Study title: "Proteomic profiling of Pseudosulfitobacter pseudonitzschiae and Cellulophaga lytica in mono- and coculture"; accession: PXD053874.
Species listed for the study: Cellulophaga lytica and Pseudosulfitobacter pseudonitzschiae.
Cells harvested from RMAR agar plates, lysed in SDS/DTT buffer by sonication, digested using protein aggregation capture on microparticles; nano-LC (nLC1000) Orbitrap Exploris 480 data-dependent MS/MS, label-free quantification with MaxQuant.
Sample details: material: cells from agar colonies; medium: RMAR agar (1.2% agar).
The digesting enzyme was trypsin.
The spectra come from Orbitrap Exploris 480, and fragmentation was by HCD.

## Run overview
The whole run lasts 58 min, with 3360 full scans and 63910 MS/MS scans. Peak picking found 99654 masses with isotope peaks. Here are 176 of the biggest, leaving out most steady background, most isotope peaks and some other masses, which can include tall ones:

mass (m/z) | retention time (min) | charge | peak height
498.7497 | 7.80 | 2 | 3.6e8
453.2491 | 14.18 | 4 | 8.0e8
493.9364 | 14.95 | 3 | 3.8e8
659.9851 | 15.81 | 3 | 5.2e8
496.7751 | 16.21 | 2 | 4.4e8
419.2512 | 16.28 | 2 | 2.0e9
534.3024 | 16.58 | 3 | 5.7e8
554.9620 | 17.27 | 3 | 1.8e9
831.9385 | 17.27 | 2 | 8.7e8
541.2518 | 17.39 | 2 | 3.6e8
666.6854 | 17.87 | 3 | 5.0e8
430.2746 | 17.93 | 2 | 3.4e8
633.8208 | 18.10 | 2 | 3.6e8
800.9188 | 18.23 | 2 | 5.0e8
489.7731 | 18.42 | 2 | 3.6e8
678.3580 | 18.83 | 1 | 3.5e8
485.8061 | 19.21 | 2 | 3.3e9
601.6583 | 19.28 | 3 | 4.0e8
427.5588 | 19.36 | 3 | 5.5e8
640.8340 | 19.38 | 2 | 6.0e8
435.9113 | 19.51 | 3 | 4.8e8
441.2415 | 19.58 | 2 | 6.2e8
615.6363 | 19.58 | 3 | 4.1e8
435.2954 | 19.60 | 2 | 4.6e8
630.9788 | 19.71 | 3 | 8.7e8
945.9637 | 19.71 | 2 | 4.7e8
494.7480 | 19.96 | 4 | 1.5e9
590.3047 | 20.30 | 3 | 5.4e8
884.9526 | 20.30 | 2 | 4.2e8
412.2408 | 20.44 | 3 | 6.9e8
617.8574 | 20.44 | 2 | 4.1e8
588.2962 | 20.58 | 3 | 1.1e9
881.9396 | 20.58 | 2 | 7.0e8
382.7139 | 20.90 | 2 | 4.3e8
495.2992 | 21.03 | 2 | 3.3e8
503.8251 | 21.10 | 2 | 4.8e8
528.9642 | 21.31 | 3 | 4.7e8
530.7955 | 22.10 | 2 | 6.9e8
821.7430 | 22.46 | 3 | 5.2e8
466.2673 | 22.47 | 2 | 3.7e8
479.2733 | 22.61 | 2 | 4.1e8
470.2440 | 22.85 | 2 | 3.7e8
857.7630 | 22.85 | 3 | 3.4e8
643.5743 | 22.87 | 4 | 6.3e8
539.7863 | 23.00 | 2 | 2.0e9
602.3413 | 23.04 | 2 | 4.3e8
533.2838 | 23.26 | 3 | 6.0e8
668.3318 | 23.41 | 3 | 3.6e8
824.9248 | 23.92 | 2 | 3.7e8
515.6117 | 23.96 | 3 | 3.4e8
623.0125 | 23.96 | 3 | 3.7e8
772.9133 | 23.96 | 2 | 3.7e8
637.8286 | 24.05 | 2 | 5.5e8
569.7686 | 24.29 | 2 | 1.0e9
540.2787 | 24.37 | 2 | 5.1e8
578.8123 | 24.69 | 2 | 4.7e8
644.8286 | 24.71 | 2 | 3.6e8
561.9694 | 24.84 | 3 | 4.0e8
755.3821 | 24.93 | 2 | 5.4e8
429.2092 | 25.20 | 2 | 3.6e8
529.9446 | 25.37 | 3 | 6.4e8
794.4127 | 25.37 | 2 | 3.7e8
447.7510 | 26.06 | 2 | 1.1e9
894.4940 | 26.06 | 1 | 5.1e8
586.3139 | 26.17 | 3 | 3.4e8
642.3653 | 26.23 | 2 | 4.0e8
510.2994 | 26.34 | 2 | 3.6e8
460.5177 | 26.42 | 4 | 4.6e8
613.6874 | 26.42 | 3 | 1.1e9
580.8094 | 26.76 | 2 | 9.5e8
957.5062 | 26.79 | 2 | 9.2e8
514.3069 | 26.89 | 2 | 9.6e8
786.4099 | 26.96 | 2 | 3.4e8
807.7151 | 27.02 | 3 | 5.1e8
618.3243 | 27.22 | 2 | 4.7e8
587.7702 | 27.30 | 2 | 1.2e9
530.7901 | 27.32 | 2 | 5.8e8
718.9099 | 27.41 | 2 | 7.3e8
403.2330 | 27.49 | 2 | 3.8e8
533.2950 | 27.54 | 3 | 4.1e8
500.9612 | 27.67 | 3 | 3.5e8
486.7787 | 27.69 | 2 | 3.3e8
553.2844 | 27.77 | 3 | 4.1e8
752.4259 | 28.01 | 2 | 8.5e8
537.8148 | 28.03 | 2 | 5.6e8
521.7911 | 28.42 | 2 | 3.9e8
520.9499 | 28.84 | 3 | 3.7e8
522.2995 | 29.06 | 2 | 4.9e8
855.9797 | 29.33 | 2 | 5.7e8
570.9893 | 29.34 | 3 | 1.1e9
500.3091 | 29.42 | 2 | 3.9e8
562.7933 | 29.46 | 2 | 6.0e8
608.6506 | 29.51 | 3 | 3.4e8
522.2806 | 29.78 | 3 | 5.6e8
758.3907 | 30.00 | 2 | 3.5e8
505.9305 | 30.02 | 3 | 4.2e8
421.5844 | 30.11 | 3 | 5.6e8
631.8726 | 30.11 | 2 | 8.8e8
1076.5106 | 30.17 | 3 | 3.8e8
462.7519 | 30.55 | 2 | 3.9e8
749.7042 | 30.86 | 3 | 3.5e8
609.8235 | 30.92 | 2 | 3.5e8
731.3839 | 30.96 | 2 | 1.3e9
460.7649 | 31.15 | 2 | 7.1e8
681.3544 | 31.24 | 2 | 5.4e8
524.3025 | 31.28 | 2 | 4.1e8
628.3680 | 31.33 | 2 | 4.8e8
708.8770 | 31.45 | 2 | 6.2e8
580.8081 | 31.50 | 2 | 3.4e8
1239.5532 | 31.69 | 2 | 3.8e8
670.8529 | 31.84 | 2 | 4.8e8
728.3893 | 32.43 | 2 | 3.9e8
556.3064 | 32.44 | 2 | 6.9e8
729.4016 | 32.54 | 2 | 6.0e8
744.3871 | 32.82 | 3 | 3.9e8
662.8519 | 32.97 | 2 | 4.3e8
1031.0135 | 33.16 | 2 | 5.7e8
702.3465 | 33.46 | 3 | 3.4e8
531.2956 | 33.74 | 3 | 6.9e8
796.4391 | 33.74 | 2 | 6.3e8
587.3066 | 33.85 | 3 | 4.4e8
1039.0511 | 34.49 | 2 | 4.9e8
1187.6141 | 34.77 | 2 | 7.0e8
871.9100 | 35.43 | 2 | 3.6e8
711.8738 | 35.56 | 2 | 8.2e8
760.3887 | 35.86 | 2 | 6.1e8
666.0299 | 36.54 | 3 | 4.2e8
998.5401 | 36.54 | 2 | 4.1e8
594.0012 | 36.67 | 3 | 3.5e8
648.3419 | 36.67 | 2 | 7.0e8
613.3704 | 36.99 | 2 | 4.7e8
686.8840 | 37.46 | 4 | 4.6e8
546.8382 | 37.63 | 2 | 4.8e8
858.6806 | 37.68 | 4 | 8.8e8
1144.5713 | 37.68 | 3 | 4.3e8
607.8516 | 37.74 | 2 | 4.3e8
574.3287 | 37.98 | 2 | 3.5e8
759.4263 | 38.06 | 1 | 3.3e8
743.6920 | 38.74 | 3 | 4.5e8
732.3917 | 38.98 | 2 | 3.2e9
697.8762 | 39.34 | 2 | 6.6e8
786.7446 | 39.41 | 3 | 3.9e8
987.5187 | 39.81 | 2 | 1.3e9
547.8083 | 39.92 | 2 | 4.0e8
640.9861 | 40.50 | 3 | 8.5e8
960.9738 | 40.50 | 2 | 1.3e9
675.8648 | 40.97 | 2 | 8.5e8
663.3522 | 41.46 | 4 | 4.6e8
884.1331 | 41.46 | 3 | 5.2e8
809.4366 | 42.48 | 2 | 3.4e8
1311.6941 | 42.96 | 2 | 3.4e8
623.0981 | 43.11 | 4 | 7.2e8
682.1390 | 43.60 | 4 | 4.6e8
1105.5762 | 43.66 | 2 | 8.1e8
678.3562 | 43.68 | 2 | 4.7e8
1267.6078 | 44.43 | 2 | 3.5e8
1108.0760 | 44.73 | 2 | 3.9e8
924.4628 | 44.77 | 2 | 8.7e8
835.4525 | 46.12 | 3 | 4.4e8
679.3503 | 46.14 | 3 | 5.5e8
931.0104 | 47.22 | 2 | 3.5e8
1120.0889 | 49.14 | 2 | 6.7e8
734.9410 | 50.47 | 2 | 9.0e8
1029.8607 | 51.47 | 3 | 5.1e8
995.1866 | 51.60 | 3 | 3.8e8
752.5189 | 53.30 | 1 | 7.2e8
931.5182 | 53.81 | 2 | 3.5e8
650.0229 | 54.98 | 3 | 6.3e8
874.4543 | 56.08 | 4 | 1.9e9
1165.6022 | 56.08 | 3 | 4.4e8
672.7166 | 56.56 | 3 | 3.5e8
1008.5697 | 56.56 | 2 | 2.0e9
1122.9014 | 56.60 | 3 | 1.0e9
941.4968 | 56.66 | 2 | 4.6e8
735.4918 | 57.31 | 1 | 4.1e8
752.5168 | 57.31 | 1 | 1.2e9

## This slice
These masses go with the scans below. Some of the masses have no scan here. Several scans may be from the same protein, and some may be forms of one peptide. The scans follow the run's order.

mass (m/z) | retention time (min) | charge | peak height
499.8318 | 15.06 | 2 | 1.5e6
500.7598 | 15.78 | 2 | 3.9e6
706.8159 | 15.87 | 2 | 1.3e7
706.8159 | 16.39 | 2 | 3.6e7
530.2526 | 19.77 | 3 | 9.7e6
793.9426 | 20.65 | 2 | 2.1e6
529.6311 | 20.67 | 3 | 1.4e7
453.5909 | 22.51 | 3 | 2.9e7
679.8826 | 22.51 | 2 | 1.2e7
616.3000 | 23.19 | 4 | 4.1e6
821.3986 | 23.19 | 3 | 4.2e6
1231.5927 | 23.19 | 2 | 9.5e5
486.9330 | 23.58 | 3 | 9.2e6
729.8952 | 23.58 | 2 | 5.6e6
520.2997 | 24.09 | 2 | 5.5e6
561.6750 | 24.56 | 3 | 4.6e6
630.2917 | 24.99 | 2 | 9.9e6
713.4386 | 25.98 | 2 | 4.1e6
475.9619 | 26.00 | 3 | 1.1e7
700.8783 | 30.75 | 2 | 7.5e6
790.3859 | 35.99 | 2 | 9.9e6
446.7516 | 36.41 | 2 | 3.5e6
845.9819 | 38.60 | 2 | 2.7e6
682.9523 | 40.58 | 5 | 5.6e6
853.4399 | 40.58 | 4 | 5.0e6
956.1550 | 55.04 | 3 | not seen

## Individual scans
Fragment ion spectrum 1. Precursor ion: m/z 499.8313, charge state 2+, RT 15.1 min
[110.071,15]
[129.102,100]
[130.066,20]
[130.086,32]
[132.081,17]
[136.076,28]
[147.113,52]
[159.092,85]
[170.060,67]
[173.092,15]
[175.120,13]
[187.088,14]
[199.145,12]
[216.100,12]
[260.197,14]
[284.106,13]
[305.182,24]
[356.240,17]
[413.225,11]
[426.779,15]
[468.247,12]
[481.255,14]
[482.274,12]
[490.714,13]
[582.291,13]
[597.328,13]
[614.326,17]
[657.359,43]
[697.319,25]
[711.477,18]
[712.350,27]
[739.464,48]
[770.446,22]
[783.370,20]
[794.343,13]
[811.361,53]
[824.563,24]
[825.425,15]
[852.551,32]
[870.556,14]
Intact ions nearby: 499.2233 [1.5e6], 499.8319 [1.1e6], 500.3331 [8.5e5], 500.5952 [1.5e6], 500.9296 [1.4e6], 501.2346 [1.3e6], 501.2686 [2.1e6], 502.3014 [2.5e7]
What each peak is: y1-H2O = 129.102, y1-NH3 = 130.086, y1 = 147.113, y2 = 260.197, b5-NH3++ = 305.182, b7++ = 426.779, b6 = 739.464, b7 = 852.551, y7 = 870.556
Matches:
1. KLRPMILK | probable, 90%
Source protein: RNA polymerase, sigma 54 subunit, RpoN (Celly_1832, F0RC21)

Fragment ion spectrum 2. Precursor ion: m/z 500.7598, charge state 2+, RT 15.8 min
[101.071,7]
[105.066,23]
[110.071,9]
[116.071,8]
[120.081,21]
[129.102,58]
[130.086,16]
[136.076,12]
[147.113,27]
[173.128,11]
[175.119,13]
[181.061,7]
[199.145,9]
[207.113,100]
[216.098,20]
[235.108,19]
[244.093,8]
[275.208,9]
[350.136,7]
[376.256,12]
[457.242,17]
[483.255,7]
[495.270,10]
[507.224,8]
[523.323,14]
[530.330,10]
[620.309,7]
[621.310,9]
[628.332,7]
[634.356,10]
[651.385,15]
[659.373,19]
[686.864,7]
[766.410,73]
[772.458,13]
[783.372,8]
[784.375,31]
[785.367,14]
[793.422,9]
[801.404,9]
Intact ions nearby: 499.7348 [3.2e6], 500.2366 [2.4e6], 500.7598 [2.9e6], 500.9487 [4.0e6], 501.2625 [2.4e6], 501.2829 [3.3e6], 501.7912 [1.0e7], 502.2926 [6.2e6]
What each peak is: imm. Q = 101.071, imm. F = 120.081, y1-H2O = 129.102, y1-NH3 = 130.086, y1 = 147.113, a2 = 207.113, int(DQ-CO) = 216.098, b2 = 235.108, int(DQ) = 244.093, y2 = 275.208, b3 = 350.136, y3 = 376.256, y7++ = 457.242, y4 = 523.323, y5-NH3 = 634.356, y5 = 651.385, y6 = 766.410
Matches:
1. SFDQFTKK | confident, 99%
Source protein: RNA polymerase, sigma 54 subunit, RpoN (Celly_1832, F0RC21)

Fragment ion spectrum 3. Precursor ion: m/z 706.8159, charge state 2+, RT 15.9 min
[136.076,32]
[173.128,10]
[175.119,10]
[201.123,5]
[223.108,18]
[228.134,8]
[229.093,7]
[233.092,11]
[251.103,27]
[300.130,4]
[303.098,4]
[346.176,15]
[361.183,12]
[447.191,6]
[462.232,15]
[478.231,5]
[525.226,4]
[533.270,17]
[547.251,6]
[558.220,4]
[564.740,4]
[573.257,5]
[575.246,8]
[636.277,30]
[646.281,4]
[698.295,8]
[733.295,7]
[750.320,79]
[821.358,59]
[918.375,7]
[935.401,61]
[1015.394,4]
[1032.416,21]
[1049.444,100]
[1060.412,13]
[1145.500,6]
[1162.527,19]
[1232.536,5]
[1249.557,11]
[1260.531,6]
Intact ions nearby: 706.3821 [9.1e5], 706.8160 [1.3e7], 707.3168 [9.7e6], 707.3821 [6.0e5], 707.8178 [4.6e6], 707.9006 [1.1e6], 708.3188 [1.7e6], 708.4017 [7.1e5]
What each peak is: imm. Y = 136.076, int(LS-CO) = 173.128, y1 = 175.119, int(LS) = 201.123, a2 = 223.108, int(GNG) = 229.093, b2-H2O = 233.092, b2 = 251.103, b3-H2O = 346.176, y10++ = 525.226, y11-NH3++ = 573.257, prec-NH3++ = 698.295, y7-NH3 = 733.295, y7 = 750.320, y10-NH3 = 1032.416, y10 = 1049.444, y11-NH3 = 1145.500, y11 = 1162.527
Matches:
1. SYLSDPMEGNGSR | likely, 80%
Source protein: Bifunctional 3-(3-hydroxy-phenyl)propionate/3-hydroxycinnamic acid hydroxylase (JQX14_23285, A0A9Q2NTG5, Pseudosulfitobacter pseudonitzschiae), if the peptide is right

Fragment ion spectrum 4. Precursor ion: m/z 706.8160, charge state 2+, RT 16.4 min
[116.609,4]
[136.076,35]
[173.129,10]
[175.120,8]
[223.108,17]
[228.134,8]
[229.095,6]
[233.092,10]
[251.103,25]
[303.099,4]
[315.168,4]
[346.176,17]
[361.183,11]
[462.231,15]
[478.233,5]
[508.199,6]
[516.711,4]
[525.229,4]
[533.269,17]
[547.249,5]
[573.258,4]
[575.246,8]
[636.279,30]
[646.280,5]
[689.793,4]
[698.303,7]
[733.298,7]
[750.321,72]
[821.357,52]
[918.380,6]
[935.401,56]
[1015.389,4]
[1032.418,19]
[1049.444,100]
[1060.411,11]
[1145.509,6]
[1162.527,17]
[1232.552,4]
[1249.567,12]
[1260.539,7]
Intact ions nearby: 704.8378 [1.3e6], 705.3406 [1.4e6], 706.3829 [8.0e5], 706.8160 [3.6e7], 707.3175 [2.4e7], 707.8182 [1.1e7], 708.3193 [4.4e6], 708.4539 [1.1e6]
What each peak is: imm. Y = 136.076, y1 = 175.120, a2 = 223.108, int(GNG) = 229.095, b2-H2O = 233.092, b2 = 251.103, b3-H2O = 346.176, y10-NH3++ = 516.711, y10++ = 525.229, y11-NH3++ = 573.258, prec-NH3++ = 698.303, y7-NH3 = 733.298, y7 = 750.321, y10-NH3 = 1032.418, y10 = 1049.444, y11-NH3 = 1145.509, y11 = 1162.527
Matches:
1. SYLSDPMEGNGSR | probable, 85%
Source protein: Bifunctional 3-(3-hydroxy-phenyl)propionate/3-hydroxycinnamic acid hydroxylase (JQX14_23285, A0A9Q2NTG5, Pseudosulfitobacter pseudonitzschiae)

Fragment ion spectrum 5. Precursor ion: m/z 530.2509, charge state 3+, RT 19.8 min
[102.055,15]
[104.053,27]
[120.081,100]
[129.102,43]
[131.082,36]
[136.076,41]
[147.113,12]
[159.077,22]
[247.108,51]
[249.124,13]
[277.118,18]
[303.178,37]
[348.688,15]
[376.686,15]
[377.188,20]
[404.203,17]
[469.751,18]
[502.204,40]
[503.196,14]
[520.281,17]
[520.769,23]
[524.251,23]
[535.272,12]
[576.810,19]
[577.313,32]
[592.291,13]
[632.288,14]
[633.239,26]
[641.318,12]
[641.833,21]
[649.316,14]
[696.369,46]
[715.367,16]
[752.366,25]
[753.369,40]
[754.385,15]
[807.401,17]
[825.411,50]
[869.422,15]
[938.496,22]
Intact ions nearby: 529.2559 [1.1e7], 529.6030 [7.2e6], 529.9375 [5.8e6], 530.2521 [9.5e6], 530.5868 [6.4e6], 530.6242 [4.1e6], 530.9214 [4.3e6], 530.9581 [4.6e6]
What each peak is: imm. E = 102.055, imm. M = 104.053, y1-H2O = 129.102, imm. Y = 136.076, y1 = 147.113, y6++ = 348.688, y7-H2O++ = 404.203, y8++ = 469.751, b4-H2O = 502.204, prec-H2O+++ = 524.251, y9++ = 535.272, y10++ = 592.291, y11++ = 649.316, y6 = 696.369, y7-H2O = 807.401, y7 = 825.411, y8 = 938.496
Matches:
1. QYNNMLEGYKNSK | probable, 90%
Source protein: RNA polymerase, sigma 54 subunit, RpoN (Celly_1832, F0RC21)

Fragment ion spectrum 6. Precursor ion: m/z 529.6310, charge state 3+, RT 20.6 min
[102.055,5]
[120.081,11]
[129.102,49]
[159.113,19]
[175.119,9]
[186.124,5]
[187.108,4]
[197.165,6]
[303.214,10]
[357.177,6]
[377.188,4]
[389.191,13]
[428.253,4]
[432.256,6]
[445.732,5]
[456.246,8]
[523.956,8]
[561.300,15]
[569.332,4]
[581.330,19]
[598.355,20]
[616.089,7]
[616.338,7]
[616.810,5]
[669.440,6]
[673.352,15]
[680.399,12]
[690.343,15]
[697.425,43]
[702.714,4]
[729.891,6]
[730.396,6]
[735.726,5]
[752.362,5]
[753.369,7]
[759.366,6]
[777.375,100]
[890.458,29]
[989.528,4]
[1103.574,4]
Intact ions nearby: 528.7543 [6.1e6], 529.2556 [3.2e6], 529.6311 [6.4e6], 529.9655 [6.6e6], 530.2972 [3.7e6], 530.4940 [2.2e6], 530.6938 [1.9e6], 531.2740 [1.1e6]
What each peak is: imm. E = 102.055, y1 = 175.119, y2 = 303.214, int(LEN) = 357.177, y6++ = 389.191, y3 = 432.256, y7++ = 445.732, int(LENV) = 456.246, prec-NH3+++ = 523.956, y4 = 561.300, b5-NH3 = 581.330, b5 = 598.355, y10++ = 616.810, y11++ = 673.352, b6-NH3 = 680.399, y5 = 690.343, b6 = 697.425, y12++ = 729.891, y12++ iso1 = 730.396, y6-H2O = 759.366, y6 = 777.375, y7 = 890.458, y8 = 989.528, y9 = 1103.574
Matches:
1. KILENVISEEEKR | confident, 99%
Source protein: RNA polymerase, sigma 54 subunit, RpoN (Celly_1832, F0RC21)

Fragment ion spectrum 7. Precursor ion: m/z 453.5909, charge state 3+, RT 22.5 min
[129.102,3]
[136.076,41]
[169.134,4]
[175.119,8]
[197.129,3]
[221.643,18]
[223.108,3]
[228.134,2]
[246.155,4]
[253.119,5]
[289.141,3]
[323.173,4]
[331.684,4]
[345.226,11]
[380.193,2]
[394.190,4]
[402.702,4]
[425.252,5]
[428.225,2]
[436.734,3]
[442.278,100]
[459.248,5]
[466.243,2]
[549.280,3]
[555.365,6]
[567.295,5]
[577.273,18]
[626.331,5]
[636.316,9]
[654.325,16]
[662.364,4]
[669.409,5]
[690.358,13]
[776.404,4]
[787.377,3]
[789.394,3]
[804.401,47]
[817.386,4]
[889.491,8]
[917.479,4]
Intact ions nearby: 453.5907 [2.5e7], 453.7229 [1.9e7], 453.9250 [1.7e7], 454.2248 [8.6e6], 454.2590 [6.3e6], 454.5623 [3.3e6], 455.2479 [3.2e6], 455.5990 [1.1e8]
What each peak is: imm. Y = 136.076, int(PV-CO) = 169.134, y1 = 175.119, int(PV) = 197.129, y4++ = 221.643, int(LN) = 228.134, y2 = 246.155, b4++ = 289.141, y3 = 345.226, b6-NH3++ = 394.190, b6++ = 402.702, y4-NH3 = 425.252, y4 = 442.278, b7++ = 459.248, a4 = 549.280, y5 = 555.365, b4 = 577.273, a5 = 662.364, y6 = 669.409, b5 = 690.358, a6 = 776.404, b6-NH3 = 787.377, b6 = 804.401, a7 = 889.491, b7 = 917.479
Matches:
1. YREQLNIPVAR | confident, 99%
Source protein: RNA polymerase, sigma 54 subunit, RpoN (Celly_1832, F0RC21)

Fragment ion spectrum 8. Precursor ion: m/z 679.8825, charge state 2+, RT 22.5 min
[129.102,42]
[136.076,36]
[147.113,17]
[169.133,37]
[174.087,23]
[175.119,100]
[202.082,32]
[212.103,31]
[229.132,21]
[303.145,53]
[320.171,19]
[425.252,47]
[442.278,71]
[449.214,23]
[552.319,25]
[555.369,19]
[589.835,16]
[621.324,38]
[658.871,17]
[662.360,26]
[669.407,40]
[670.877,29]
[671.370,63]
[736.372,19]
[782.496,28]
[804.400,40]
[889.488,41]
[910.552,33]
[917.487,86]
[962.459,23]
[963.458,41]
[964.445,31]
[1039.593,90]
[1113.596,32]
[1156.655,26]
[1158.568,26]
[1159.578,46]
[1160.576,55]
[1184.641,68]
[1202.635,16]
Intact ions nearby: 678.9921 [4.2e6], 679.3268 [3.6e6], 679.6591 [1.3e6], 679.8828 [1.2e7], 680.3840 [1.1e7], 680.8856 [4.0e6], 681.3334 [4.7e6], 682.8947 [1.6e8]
The same neutral mass as scan 7, at another charge and at about the same time. Recurring here: that scan's b6, b7, y1, y4, y5 and y6.
What each peak is: imm. Y = 136.076, y1 = 175.119, y2-NH3 = 229.132, b2-NH3 = 303.145, b2 = 320.171, y4-NH3 = 425.252, y4 = 442.278, b3 = 449.214, y5 = 555.369, y10-NH3++ = 589.835, y6 = 669.407, prec-H2O++ = 670.877, prec-NH3++ = 671.370, y7 = 782.496, b6 = 804.400, a7 = 889.488, y8 = 910.552, b7 = 917.487, y9 = 1039.593, b9 = 1113.596, a10 = 1156.655, b10 = 1184.641
Matches:
1. YREQLNIPVAR | confident, 99%
Source protein: RNA polymerase, sigma 54 subunit, RpoN (Celly_1832, F0RC21)

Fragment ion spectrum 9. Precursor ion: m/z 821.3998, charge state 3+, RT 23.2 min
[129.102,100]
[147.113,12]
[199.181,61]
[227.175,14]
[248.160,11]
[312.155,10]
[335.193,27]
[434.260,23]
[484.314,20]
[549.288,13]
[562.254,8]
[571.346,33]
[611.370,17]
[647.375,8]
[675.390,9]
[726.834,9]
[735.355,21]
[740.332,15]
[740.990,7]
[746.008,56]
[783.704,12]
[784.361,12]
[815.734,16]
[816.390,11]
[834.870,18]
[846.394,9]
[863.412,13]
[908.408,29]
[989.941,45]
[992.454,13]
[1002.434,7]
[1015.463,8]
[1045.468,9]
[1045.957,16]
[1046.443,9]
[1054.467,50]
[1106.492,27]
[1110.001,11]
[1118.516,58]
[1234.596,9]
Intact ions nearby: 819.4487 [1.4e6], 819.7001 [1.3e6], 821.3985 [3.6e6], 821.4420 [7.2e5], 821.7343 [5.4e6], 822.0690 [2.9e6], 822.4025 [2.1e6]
What each peak is: y1-H2O = 129.102, y1 = 147.113, a2 = 199.181, b2 = 227.175, y2 = 248.160, y3 = 335.193, y4 = 434.260, b4 = 484.314, y5 = 549.288, b5 = 647.375, y13++ = 726.834, y7 = 735.355, y19+++ = 746.008, y20+++ = 783.704, y15++ = 834.870, y8 = 863.412, y16++ = 908.408, y17++ = 989.941, y9 = 992.454, y18-NH3++ = 1045.957, y18++ = 1054.467, y10 = 1106.492, y19-NH3++ = 1110.001, y19++ = 1118.516, y11 = 1234.596
Matches:
1. LIKEYFSESMKNEQGEDVSTK | confident, 99%
Source protein: RNA polymerase, sigma 54 subunit, RpoN (Celly_1832, F0RC21)

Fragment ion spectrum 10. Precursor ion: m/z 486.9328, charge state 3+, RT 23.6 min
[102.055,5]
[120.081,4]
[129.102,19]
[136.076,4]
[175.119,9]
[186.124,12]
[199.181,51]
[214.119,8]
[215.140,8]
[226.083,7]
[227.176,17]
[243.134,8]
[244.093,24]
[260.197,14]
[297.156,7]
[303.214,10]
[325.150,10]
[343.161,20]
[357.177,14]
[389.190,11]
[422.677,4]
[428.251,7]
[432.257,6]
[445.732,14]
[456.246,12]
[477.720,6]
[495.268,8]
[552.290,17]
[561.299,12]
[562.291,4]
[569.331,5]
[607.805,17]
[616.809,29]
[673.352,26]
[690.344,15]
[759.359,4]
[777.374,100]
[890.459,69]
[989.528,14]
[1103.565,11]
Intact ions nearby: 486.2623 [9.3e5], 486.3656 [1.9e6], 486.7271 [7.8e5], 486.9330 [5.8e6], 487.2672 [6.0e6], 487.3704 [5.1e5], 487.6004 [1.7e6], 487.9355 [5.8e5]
Against scan 6, this peptide measures about 128.09 Da lighter. The peaks in common include scan 6's y6, y6++, y7, y7++, y8, y9, y10++ and y11++. Moved by the same mass: scan 6's b6 to 569.331 (b5 here).
What each peak is: imm. E = 102.055, y1 = 175.119, int(NV-CO) = 186.124, a2 = 199.181, int(NV) = 214.119, int(LE-CO) = 215.140, int(EN-H2O) = 226.083, b2 = 227.176, int(LE) = 243.134, int(EN) = 244.093, y2 = 303.214, int(ENV-H2O) = 325.150, int(ENV) = 343.161, int(LEN) = 357.177, y6++ = 389.190, y3 = 432.257, y7++ = 445.732, int(LENV) = 456.246, y8++ = 495.268, y9++ = 552.290, y4 = 561.299, b5 = 569.331, y10-H2O++ = 607.805, y10++ = 616.809, y11++ = 673.352, y5 = 690.344, y6-H2O = 759.359, y6 = 777.374, y7 = 890.459, y8 = 989.528, y9 = 1103.565
Matches:
1. ILENVISEEEKR | confident, 99%
Source protein: RNA polymerase, sigma 54 subunit, RpoN (Celly_1832, F0RC21)

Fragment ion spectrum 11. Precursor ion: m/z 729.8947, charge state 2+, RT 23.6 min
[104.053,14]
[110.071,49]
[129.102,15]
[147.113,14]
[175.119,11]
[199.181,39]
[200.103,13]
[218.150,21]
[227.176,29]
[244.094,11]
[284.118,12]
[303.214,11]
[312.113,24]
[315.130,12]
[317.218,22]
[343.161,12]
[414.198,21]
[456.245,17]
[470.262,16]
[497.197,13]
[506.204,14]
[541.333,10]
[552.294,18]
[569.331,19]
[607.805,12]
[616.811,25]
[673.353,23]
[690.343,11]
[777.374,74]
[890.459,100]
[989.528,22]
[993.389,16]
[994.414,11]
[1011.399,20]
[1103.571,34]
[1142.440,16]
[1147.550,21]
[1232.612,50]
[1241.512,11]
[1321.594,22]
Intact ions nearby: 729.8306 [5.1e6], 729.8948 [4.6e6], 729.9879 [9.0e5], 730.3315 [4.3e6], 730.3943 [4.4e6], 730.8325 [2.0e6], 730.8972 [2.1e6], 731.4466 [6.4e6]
The same neutral mass as scan 10, at another charge and at about the same time. Shared peaks include that scan's y5, y6, y7, y8, y9, y9++, y10++ and y11++.
What each peak is: y1 = 175.119, a2 = 199.181, b2 = 227.176, int(EN) = 244.094, y2 = 303.214, int(ENV) = 343.161, int(LENV) = 456.245, b4 = 470.262, a5 = 541.333, y9++ = 552.294, b5 = 569.331, y10-H2O++ = 607.805, y10++ = 616.811, y11++ = 673.353, y5 = 690.343, y6 = 777.374, y7 = 890.459, y8 = 989.528, y9 = 1103.571, y10 = 1232.612
Matches:
1. ILENVISEEEKR | confident, 99%
Source protein: RNA polymerase, sigma 54 subunit, RpoN (Celly_1832, F0RC21)

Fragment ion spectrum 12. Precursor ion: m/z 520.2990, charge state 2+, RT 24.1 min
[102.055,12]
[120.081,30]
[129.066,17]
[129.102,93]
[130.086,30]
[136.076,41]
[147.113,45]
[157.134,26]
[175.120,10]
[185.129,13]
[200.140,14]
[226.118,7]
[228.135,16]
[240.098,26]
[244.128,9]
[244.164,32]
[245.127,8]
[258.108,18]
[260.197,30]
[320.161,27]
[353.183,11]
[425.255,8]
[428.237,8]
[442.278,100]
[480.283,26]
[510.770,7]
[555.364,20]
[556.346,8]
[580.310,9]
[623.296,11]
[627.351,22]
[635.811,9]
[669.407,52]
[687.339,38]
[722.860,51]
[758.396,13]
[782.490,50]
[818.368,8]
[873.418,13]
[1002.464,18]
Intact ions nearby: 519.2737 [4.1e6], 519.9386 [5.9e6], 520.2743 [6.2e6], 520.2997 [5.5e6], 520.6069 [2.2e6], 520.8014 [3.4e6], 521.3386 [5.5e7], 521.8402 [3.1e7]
Relative to scan 8, this peptide measures about 319.17 Da lighter. Shared peaks include that scan's y1, y4, y5, y6 and y7.
What each peak is: a1 = 102.055, y1 = 175.120, b2-H2O = 240.098, b2 = 258.108, b3-H2O = 353.183, y4-NH3 = 425.255, y4 = 442.278, y5 = 555.364, b5-H2O = 580.310, y6 = 669.407, y7 = 782.490
Matches:
1. EQLNIPVAR | confident, 99%
Source protein: RNA polymerase, sigma 54 subunit, RpoN (Celly_1832, F0RC21)
Probable second peptide in the scan: IAKDKEDMFGYIK/3 at m/z 519.94, with y1 = 147.113, b2 = 185.129, y2 = 260.197, y4 = 480.283, b5 = 556.346, y5 = 627.351, y6 = 758.396, y7 = 873.418, y8 = 1002.464

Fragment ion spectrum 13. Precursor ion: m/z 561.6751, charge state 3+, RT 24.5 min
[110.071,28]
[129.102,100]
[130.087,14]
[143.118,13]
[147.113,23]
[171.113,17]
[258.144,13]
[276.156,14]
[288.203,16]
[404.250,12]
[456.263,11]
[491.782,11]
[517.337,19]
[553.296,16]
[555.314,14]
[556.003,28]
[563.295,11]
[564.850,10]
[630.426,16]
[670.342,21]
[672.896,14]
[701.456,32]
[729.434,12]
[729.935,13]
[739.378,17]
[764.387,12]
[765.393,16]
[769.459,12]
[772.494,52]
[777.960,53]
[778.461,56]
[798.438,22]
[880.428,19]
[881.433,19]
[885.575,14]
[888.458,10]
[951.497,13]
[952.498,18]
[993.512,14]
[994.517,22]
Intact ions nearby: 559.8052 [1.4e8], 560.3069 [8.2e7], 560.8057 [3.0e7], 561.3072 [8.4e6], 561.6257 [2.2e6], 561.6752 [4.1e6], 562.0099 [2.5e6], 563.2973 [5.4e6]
What each peak is: y1-H2O = 129.102, y1-NH3 = 130.087, y1 = 147.113, y2-H2O = 258.144, y2 = 276.156, y3 = 404.250, b8++ = 456.263, b9++ = 491.782, y4 = 517.337, b5 = 555.314, prec-NH3+++ = 556.003, y10++ = 564.850, b6 = 670.342, y12++ = 672.896, y6 = 701.456, y13++ = 729.434, y13++ iso1 = 729.935, y7 = 772.494, y14++ = 777.960, y14++ iso1 = 778.461, b7 = 798.438, y8 = 885.575
Matches:
1. KPLTDDKLAAILKEK | confident, 99%
Source protein: RNA polymerase, sigma 54 subunit, RpoN (Celly_1832, F0RC21)

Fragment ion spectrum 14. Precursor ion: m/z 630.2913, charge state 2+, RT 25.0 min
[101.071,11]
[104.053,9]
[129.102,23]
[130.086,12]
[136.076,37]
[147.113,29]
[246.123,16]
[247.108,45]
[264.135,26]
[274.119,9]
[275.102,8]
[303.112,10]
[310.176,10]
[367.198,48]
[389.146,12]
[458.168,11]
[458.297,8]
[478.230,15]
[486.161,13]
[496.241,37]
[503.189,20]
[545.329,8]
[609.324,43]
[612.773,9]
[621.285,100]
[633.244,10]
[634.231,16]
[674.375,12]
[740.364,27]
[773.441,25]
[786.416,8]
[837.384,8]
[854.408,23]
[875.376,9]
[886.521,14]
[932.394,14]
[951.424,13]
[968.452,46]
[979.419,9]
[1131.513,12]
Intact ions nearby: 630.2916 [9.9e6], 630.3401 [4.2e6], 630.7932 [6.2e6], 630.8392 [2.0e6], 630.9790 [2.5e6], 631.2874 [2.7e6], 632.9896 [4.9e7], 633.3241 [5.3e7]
Compared with scan 5, the neutral mass is about 329.16 Da lighter. Shared peaks include scan 5's y1. Moved by the same mass: scan 5's y6 to 367.198 (y3 here), y7 to 496.241 (y4 here), y8 to 609.324 (y5 here).
What each peak is: a1 = 101.071, imm. M = 104.053, y1-H2O = 129.102, y1-NH3 = 130.086, imm. Y = 136.076, y1 = 147.113, a2 = 264.135, b2-H2O = 274.119, b2-NH3 = 275.102, y2 = 310.176, y3 = 367.198, b3-NH3 = 389.146, y4-H2O = 478.230, y4 = 496.241, b4-NH3 = 503.189, y5 = 609.324, prec-H2O++ = 621.285, b5-H2O = 633.244, b5-NH3 = 634.231, y6 = 740.364, y7-NH3 = 837.384, y7 = 854.408, b7-H2O = 875.376, b8-H2O = 932.394, y8-NH3 = 951.424, y8 = 968.452, y9 = 1131.513
Matches:
1. QYNNMLEGYK | confident, 99%
Source protein: RNA polymerase, sigma 54 subunit, RpoN (Celly_1832, F0RC21)

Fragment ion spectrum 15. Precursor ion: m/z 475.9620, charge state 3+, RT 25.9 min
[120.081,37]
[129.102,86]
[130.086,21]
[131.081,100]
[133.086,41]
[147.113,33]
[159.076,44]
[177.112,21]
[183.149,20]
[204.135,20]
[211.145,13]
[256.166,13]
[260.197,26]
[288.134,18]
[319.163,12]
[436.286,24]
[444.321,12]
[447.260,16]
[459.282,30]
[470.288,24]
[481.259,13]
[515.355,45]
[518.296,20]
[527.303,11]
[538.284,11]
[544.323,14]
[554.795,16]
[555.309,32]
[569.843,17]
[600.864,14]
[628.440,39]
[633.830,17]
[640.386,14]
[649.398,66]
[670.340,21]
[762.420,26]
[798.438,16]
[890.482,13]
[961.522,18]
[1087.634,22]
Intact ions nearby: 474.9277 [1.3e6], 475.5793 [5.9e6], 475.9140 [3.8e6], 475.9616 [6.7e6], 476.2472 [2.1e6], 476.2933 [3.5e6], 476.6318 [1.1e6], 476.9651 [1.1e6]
Against scan 13, this peptide measures about 257.14 Da lighter. Shared peaks include scan 13's b5, b6, b7 and y1. Moved by the same mass, divided by the ion's charge: scan 13's y4 to 260.197 (y2 here), y6 to 444.321 (y4 here), y7 to 515.355 (y5 here), y8 to 628.440 (y6 here), y10++ to 436.286 (y8++ here).
What each peak is: y1-H2O = 129.102, y1-NH3 = 130.086, y1 = 147.113, int(PL-CO) = 183.149, int(PL) = 211.145, int(LAA) = 256.166, y2 = 260.197, y8++ = 436.286, y4 = 444.321, b8-H2O++ = 447.260, prec-NH3+++ = 470.288, y5 = 515.355, b10-H2O++ = 518.296, b10++ = 527.303, b5-NH3 = 538.284, y10++ = 544.323, b5 = 555.309, y11++ = 600.864, y6 = 628.440, b12++ = 640.386, y12++ = 649.398, b6 = 670.340, b7 = 798.438, y10 = 1087.634
Matches:
1. KPLTDDKLAAILK | confident, 99%
Source protein: RNA polymerase, sigma 54 subunit, RpoN (Celly_1832, F0RC21)

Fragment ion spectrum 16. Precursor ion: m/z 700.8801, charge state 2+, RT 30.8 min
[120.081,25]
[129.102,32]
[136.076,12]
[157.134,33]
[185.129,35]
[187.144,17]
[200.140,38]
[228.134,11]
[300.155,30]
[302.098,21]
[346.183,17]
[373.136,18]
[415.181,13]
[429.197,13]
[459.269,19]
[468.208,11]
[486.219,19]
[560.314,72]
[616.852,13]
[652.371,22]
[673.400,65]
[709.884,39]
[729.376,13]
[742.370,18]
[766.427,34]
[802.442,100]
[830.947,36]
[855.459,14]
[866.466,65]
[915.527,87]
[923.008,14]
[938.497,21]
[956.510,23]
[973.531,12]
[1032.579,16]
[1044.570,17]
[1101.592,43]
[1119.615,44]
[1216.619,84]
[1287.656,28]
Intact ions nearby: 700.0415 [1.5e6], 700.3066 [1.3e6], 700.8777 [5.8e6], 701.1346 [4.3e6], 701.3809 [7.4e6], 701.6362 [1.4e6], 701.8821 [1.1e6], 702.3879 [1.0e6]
What each peak is: a2 = 157.134, b2 = 185.129, int(LN-CO) = 200.140, int(LN) = 228.134, b3 = 300.155, int(DGE) = 302.098, y3 = 346.183, int(ADGE) = 373.136, int(DGEL) = 415.181, int(GELE) = 429.197, y4 = 459.269, b5-H2O = 468.208, b5 = 486.219, y5 = 560.314, y6 = 673.400, y7 = 802.442, y8 = 915.527, y9 = 1044.570, y10 = 1101.592, y11 = 1216.619, y12 = 1287.656
Matches:
1. IADGELELTLNGR | probable, 90%
Source protein: RNA polymerase, sigma 54 subunit, RpoN (Celly_1832, F0RC21)

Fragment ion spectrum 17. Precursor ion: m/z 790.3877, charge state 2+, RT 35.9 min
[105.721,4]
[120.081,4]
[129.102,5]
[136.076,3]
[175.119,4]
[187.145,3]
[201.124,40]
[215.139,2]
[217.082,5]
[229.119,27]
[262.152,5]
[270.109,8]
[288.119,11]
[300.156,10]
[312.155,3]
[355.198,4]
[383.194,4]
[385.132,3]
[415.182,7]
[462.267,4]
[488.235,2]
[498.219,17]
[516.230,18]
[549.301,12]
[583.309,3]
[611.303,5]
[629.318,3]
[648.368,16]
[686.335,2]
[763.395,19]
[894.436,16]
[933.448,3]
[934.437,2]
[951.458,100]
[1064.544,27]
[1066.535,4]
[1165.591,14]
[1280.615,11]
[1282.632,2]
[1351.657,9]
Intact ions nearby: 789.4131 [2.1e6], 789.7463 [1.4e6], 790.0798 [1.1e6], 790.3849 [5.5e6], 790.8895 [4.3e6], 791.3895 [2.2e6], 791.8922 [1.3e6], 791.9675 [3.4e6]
What each peak is: y1 = 175.119, int(TI-CO) = 187.145, a2 = 201.124, int(TI) = 215.139, int(DT) = 217.082, b2 = 229.119, y2 = 262.152, int(ADT-H2O) = 270.109, int(ADT) = 288.119, b3 = 300.156, b4 = 415.182, y4 = 462.267, a5 = 488.235, b5-H2O = 498.219, b5 = 516.230, y5 = 549.301, b6-H2O = 611.303, b6 = 629.318, y6 = 648.368, b7 = 686.335, y7 = 763.395, y8 = 894.436, y9-H2O = 933.448, y9-NH3 = 934.437, y9 = 951.458, y10 = 1064.544, y11 = 1165.591, y12 = 1280.615, y13 = 1351.657
Matches:
1. DIADTIGMDVSTVSR | confident, 99%
Source protein: RNA polymerase, sigma 54 subunit, RpoN (Celly_1832, F0RC21)

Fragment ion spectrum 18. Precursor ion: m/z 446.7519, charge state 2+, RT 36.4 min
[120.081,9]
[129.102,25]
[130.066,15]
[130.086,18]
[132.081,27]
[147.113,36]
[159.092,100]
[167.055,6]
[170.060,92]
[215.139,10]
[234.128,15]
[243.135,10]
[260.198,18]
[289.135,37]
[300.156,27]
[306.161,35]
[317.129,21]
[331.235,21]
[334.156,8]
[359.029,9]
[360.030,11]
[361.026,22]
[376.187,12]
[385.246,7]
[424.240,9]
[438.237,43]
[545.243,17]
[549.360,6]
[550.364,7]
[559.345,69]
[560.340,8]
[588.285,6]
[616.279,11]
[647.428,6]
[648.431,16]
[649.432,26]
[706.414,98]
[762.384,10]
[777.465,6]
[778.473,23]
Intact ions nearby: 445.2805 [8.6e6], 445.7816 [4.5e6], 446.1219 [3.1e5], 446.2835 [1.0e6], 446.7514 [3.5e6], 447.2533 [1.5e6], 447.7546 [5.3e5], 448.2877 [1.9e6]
What each peak is: imm. F = 120.081, y1-H2O = 129.102, y1-NH3 = 130.086, y1 = 147.113, imm. W = 159.092, y2 = 260.198, int(IDA) = 300.156, a2 = 306.161, y3 = 331.235, b2 = 334.156, int(FID) = 376.187, prec-NH3++ = 438.237, y5 = 559.345, y6 = 706.414
Matches:
1. WFIDAIK | confident, 99%
Source protein: RNA polymerase, sigma 54 subunit, RpoN (Celly_1832, F0RC21)

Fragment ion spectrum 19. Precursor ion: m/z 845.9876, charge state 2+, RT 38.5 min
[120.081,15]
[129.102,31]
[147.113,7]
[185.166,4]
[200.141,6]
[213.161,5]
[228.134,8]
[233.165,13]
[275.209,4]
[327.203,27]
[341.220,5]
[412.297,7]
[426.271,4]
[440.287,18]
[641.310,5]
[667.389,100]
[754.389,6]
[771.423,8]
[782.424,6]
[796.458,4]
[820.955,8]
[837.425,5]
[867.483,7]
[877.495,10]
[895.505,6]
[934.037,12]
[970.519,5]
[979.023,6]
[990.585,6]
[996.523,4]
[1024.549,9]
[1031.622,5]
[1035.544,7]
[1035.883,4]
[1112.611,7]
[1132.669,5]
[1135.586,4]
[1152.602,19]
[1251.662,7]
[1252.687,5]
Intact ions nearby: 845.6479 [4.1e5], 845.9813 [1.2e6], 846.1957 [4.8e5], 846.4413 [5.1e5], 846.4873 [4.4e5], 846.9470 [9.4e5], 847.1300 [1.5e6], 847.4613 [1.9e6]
What each peak is: a2 = 185.166, int(LN-CO) = 200.141, b2 = 213.161, int(LN) = 228.134, b3 = 327.203, int(LNL) = 341.220, b4 = 440.287, y7 = 667.389, y8 = 782.424, b7 = 796.458, y9-H2O = 877.495, y9 = 895.505, y11-NH3 = 1135.586, y11 = 1152.602, y12 = 1251.662
Matches:
1. VLNLVQELDPPGVAAR | probable, 90%
Source protein: RNA polymerase, sigma 54 subunit, RpoN (Celly_1832, F0RC21)

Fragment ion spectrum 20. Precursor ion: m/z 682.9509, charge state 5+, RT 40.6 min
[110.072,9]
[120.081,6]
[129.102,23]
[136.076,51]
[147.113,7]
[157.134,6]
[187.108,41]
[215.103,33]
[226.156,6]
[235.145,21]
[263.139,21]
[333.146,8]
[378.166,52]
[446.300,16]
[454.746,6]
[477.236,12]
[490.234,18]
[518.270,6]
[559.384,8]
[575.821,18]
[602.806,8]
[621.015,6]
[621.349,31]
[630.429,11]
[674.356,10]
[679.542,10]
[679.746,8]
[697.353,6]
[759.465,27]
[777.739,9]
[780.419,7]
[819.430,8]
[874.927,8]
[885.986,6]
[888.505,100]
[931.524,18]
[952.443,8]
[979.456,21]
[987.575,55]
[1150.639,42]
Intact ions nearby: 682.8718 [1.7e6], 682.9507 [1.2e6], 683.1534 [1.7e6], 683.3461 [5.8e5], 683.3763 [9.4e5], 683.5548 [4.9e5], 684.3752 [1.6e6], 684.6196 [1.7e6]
What each peak is: imm. H = 110.072, imm. Y = 136.076, y10++ = 490.234, y5 = 518.270, y12++ = 602.806, prec-NH3^5 = 679.542, prec-NH3^5 iso1 = 679.746, b12++ = 697.353, y22+++ = 777.739, y15++ = 780.419, b8 = 952.443, y10 = 979.456
Matches:
1. HNITEDELKEAISEIEKLNPKPGGSYAGNTR | possible, 60%
Source protein: RNA polymerase, sigma 54 subunit, RpoN (Celly_1832, F0RC21), if the peptide is right

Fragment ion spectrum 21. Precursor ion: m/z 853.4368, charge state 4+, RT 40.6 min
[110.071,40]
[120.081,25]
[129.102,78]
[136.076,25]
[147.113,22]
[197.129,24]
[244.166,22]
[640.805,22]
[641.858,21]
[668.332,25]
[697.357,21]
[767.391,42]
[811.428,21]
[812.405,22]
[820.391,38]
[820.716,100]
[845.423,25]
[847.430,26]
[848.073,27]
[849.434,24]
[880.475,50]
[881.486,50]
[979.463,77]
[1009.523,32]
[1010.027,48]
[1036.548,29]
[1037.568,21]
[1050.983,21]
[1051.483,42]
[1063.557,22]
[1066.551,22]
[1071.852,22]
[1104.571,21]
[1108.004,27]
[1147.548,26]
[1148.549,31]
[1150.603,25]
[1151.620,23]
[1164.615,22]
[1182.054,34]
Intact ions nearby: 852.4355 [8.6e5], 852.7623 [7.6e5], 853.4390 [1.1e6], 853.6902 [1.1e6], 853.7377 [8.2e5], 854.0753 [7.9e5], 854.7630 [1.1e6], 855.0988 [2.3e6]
What each peak is: imm. H = 110.071, imm. Y = 136.076, b11++ = 640.805, b12++ = 697.357, b21+++ = 811.428, y10 = 979.463, y19++ = 1009.523, y19++ iso1 = 1010.027
Matches:
1. HNITEDELKEAISEIEKLNPKPGGSYAGNTR | possible, 60%
Source protein: RNA polymerase, sigma 54 subunit, RpoN (Celly_1832, F0RC21), if the peptide is right

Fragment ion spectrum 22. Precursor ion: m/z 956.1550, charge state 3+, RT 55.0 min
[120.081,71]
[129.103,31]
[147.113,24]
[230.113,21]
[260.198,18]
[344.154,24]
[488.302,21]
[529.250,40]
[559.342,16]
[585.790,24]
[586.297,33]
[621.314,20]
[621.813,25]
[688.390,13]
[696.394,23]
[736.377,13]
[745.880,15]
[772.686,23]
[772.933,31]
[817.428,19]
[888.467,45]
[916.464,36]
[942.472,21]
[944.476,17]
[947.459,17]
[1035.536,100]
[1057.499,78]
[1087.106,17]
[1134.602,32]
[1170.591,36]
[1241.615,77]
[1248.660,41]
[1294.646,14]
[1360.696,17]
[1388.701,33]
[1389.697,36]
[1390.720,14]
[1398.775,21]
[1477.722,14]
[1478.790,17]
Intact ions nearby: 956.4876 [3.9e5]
What each peak is: imm. F = 120.081, y1-H2O = 129.103, y1 = 147.113, int(TQ) = 230.113, y2 = 260.198, int(TQN) = 344.154, y4 = 488.302, b9++ = 529.250, y5 = 559.342, b10++ = 585.790, b10++ iso1 = 586.297, b11++ = 621.314, b11++ iso1 = 621.813, y6 = 688.390, b6 = 696.394, b13-H2O++ = 736.377, y7 = 817.428, y8 = 888.467, b8 = 942.472, y9 = 1035.536, b9 = 1057.499, y10 = 1134.602, b10 = 1170.591, b11 = 1241.615, y11 = 1248.660, b23-H2O++ = 1294.646, a12 = 1360.696, b12 = 1388.701, b12 iso1 = 1389.697
Matches:
1. RPITDIMDDLAFTQNVFAEEADIIK selected as M+1 | confident, 99%
Source protein: RNA polymerase, sigma 54 subunit, RpoN (Celly_1832, F0RC21)

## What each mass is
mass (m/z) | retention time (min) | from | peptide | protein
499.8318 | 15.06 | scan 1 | KLRPMILK | RNA polymerase, sigma 54 subunit, RpoN (F0RC21)
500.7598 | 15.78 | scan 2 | SFDQFTKK | RNA polymerase, sigma 54 subunit, RpoN (F0RC21)
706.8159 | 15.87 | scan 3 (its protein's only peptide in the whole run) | SYLSDPMEGNGSR (uncertain) | Bifunctional 3-(3-hydroxy-phenyl)propionate/3-hydroxycinnamic acid hydroxylase (A0A9Q2NTG5), if the peptide is right (rests on one peptide)
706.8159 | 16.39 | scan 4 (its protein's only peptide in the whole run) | SYLSDPMEGNGSR | Bifunctional 3-(3-hydroxy-phenyl)propionate/3-hydroxycinnamic acid hydroxylase (A0A9Q2NTG5) (rests on one peptide)
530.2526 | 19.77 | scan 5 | QYNNMLEGYKNSK | RNA polymerase, sigma 54 subunit, RpoN (F0RC21)
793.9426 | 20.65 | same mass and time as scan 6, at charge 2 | KILENVISEEEKR | RNA polymerase, sigma 54 subunit, RpoN (F0RC21)
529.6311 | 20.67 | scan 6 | KILENVISEEEKR | RNA polymerase, sigma 54 subunit, RpoN (F0RC21)
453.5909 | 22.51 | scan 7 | YREQLNIPVAR | RNA polymerase, sigma 54 subunit, RpoN (F0RC21)
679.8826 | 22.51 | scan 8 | YREQLNIPVAR | RNA polymerase, sigma 54 subunit, RpoN (F0RC21)
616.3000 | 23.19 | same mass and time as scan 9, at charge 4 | LIKEYFSESMKNEQGEDVSTK | RNA polymerase, sigma 54 subunit, RpoN (F0RC21)
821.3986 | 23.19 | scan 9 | LIKEYFSESMKNEQGEDVSTK | RNA polymerase, sigma 54 subunit, RpoN (F0RC21)
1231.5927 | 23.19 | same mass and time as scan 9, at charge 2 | LIKEYFSESMKNEQGEDVSTK | RNA polymerase, sigma 54 subunit, RpoN (F0RC21)
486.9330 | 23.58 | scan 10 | ILENVISEEEKR | RNA polymerase, sigma 54 subunit, RpoN (F0RC21)
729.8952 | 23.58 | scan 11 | ILENVISEEEKR | RNA polymerase, sigma 54 subunit, RpoN (F0RC21)
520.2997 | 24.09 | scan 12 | EQLNIPVAR | RNA polymerase, sigma 54 subunit, RpoN (F0RC21)
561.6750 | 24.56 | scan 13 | KPLTDDKLAAILKEK | RNA polymerase, sigma 54 subunit, RpoN (F0RC21)
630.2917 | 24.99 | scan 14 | QYNNMLEGYK | RNA polymerase, sigma 54 subunit, RpoN (F0RC21)
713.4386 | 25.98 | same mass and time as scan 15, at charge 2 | KPLTDDKLAAILK | RNA polymerase, sigma 54 subunit, RpoN (F0RC21)
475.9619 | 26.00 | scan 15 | KPLTDDKLAAILK | RNA polymerase, sigma 54 subunit, RpoN (F0RC21)
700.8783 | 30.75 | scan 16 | IADGELELTLNGR | RNA polymerase, sigma 54 subunit, RpoN (F0RC21)
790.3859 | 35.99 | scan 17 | DIADTIGMDVSTVSR | RNA polymerase, sigma 54 subunit, RpoN (F0RC21)
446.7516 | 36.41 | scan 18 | WFIDAIK | RNA polymerase, sigma 54 subunit, RpoN (F0RC21)
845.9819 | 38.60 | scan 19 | VLNLVQELDPPGVAAR | RNA polymerase, sigma 54 subunit, RpoN (F0RC21)
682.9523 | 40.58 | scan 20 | HNITEDELKEAISEIEKLNPKPGGSYAGNTR (uncertain) | RNA polymerase, sigma 54 subunit, RpoN (F0RC21), if the peptide is right
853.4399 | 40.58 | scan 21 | HNITEDELKEAISEIEKLNPKPGGSYAGNTR (uncertain) | RNA polymerase, sigma 54 subunit, RpoN (F0RC21), if the peptide is right
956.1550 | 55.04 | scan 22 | RPITDIMDDLAFTQNVFAEEADIIK selected as M+1 | RNA polymerase, sigma 54 subunit, RpoN (F0RC21)

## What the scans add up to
- Scans 1, 2, 5, 6, 7, 8, 9, 10, 11, 12, 13, 14, 15, 16, 17, 18, 19 and 22: 16 peptides of RNA polymerase, sigma 54 subunit, RpoN (Celly_1832, F0RC21). These scans cover residues 150-190, 219-226, 278-290, 300-312, 334-340, 368-390, 405-425, 429-456 and 468-478 of its 483 residues. Scans 20 and 21 may belong here too.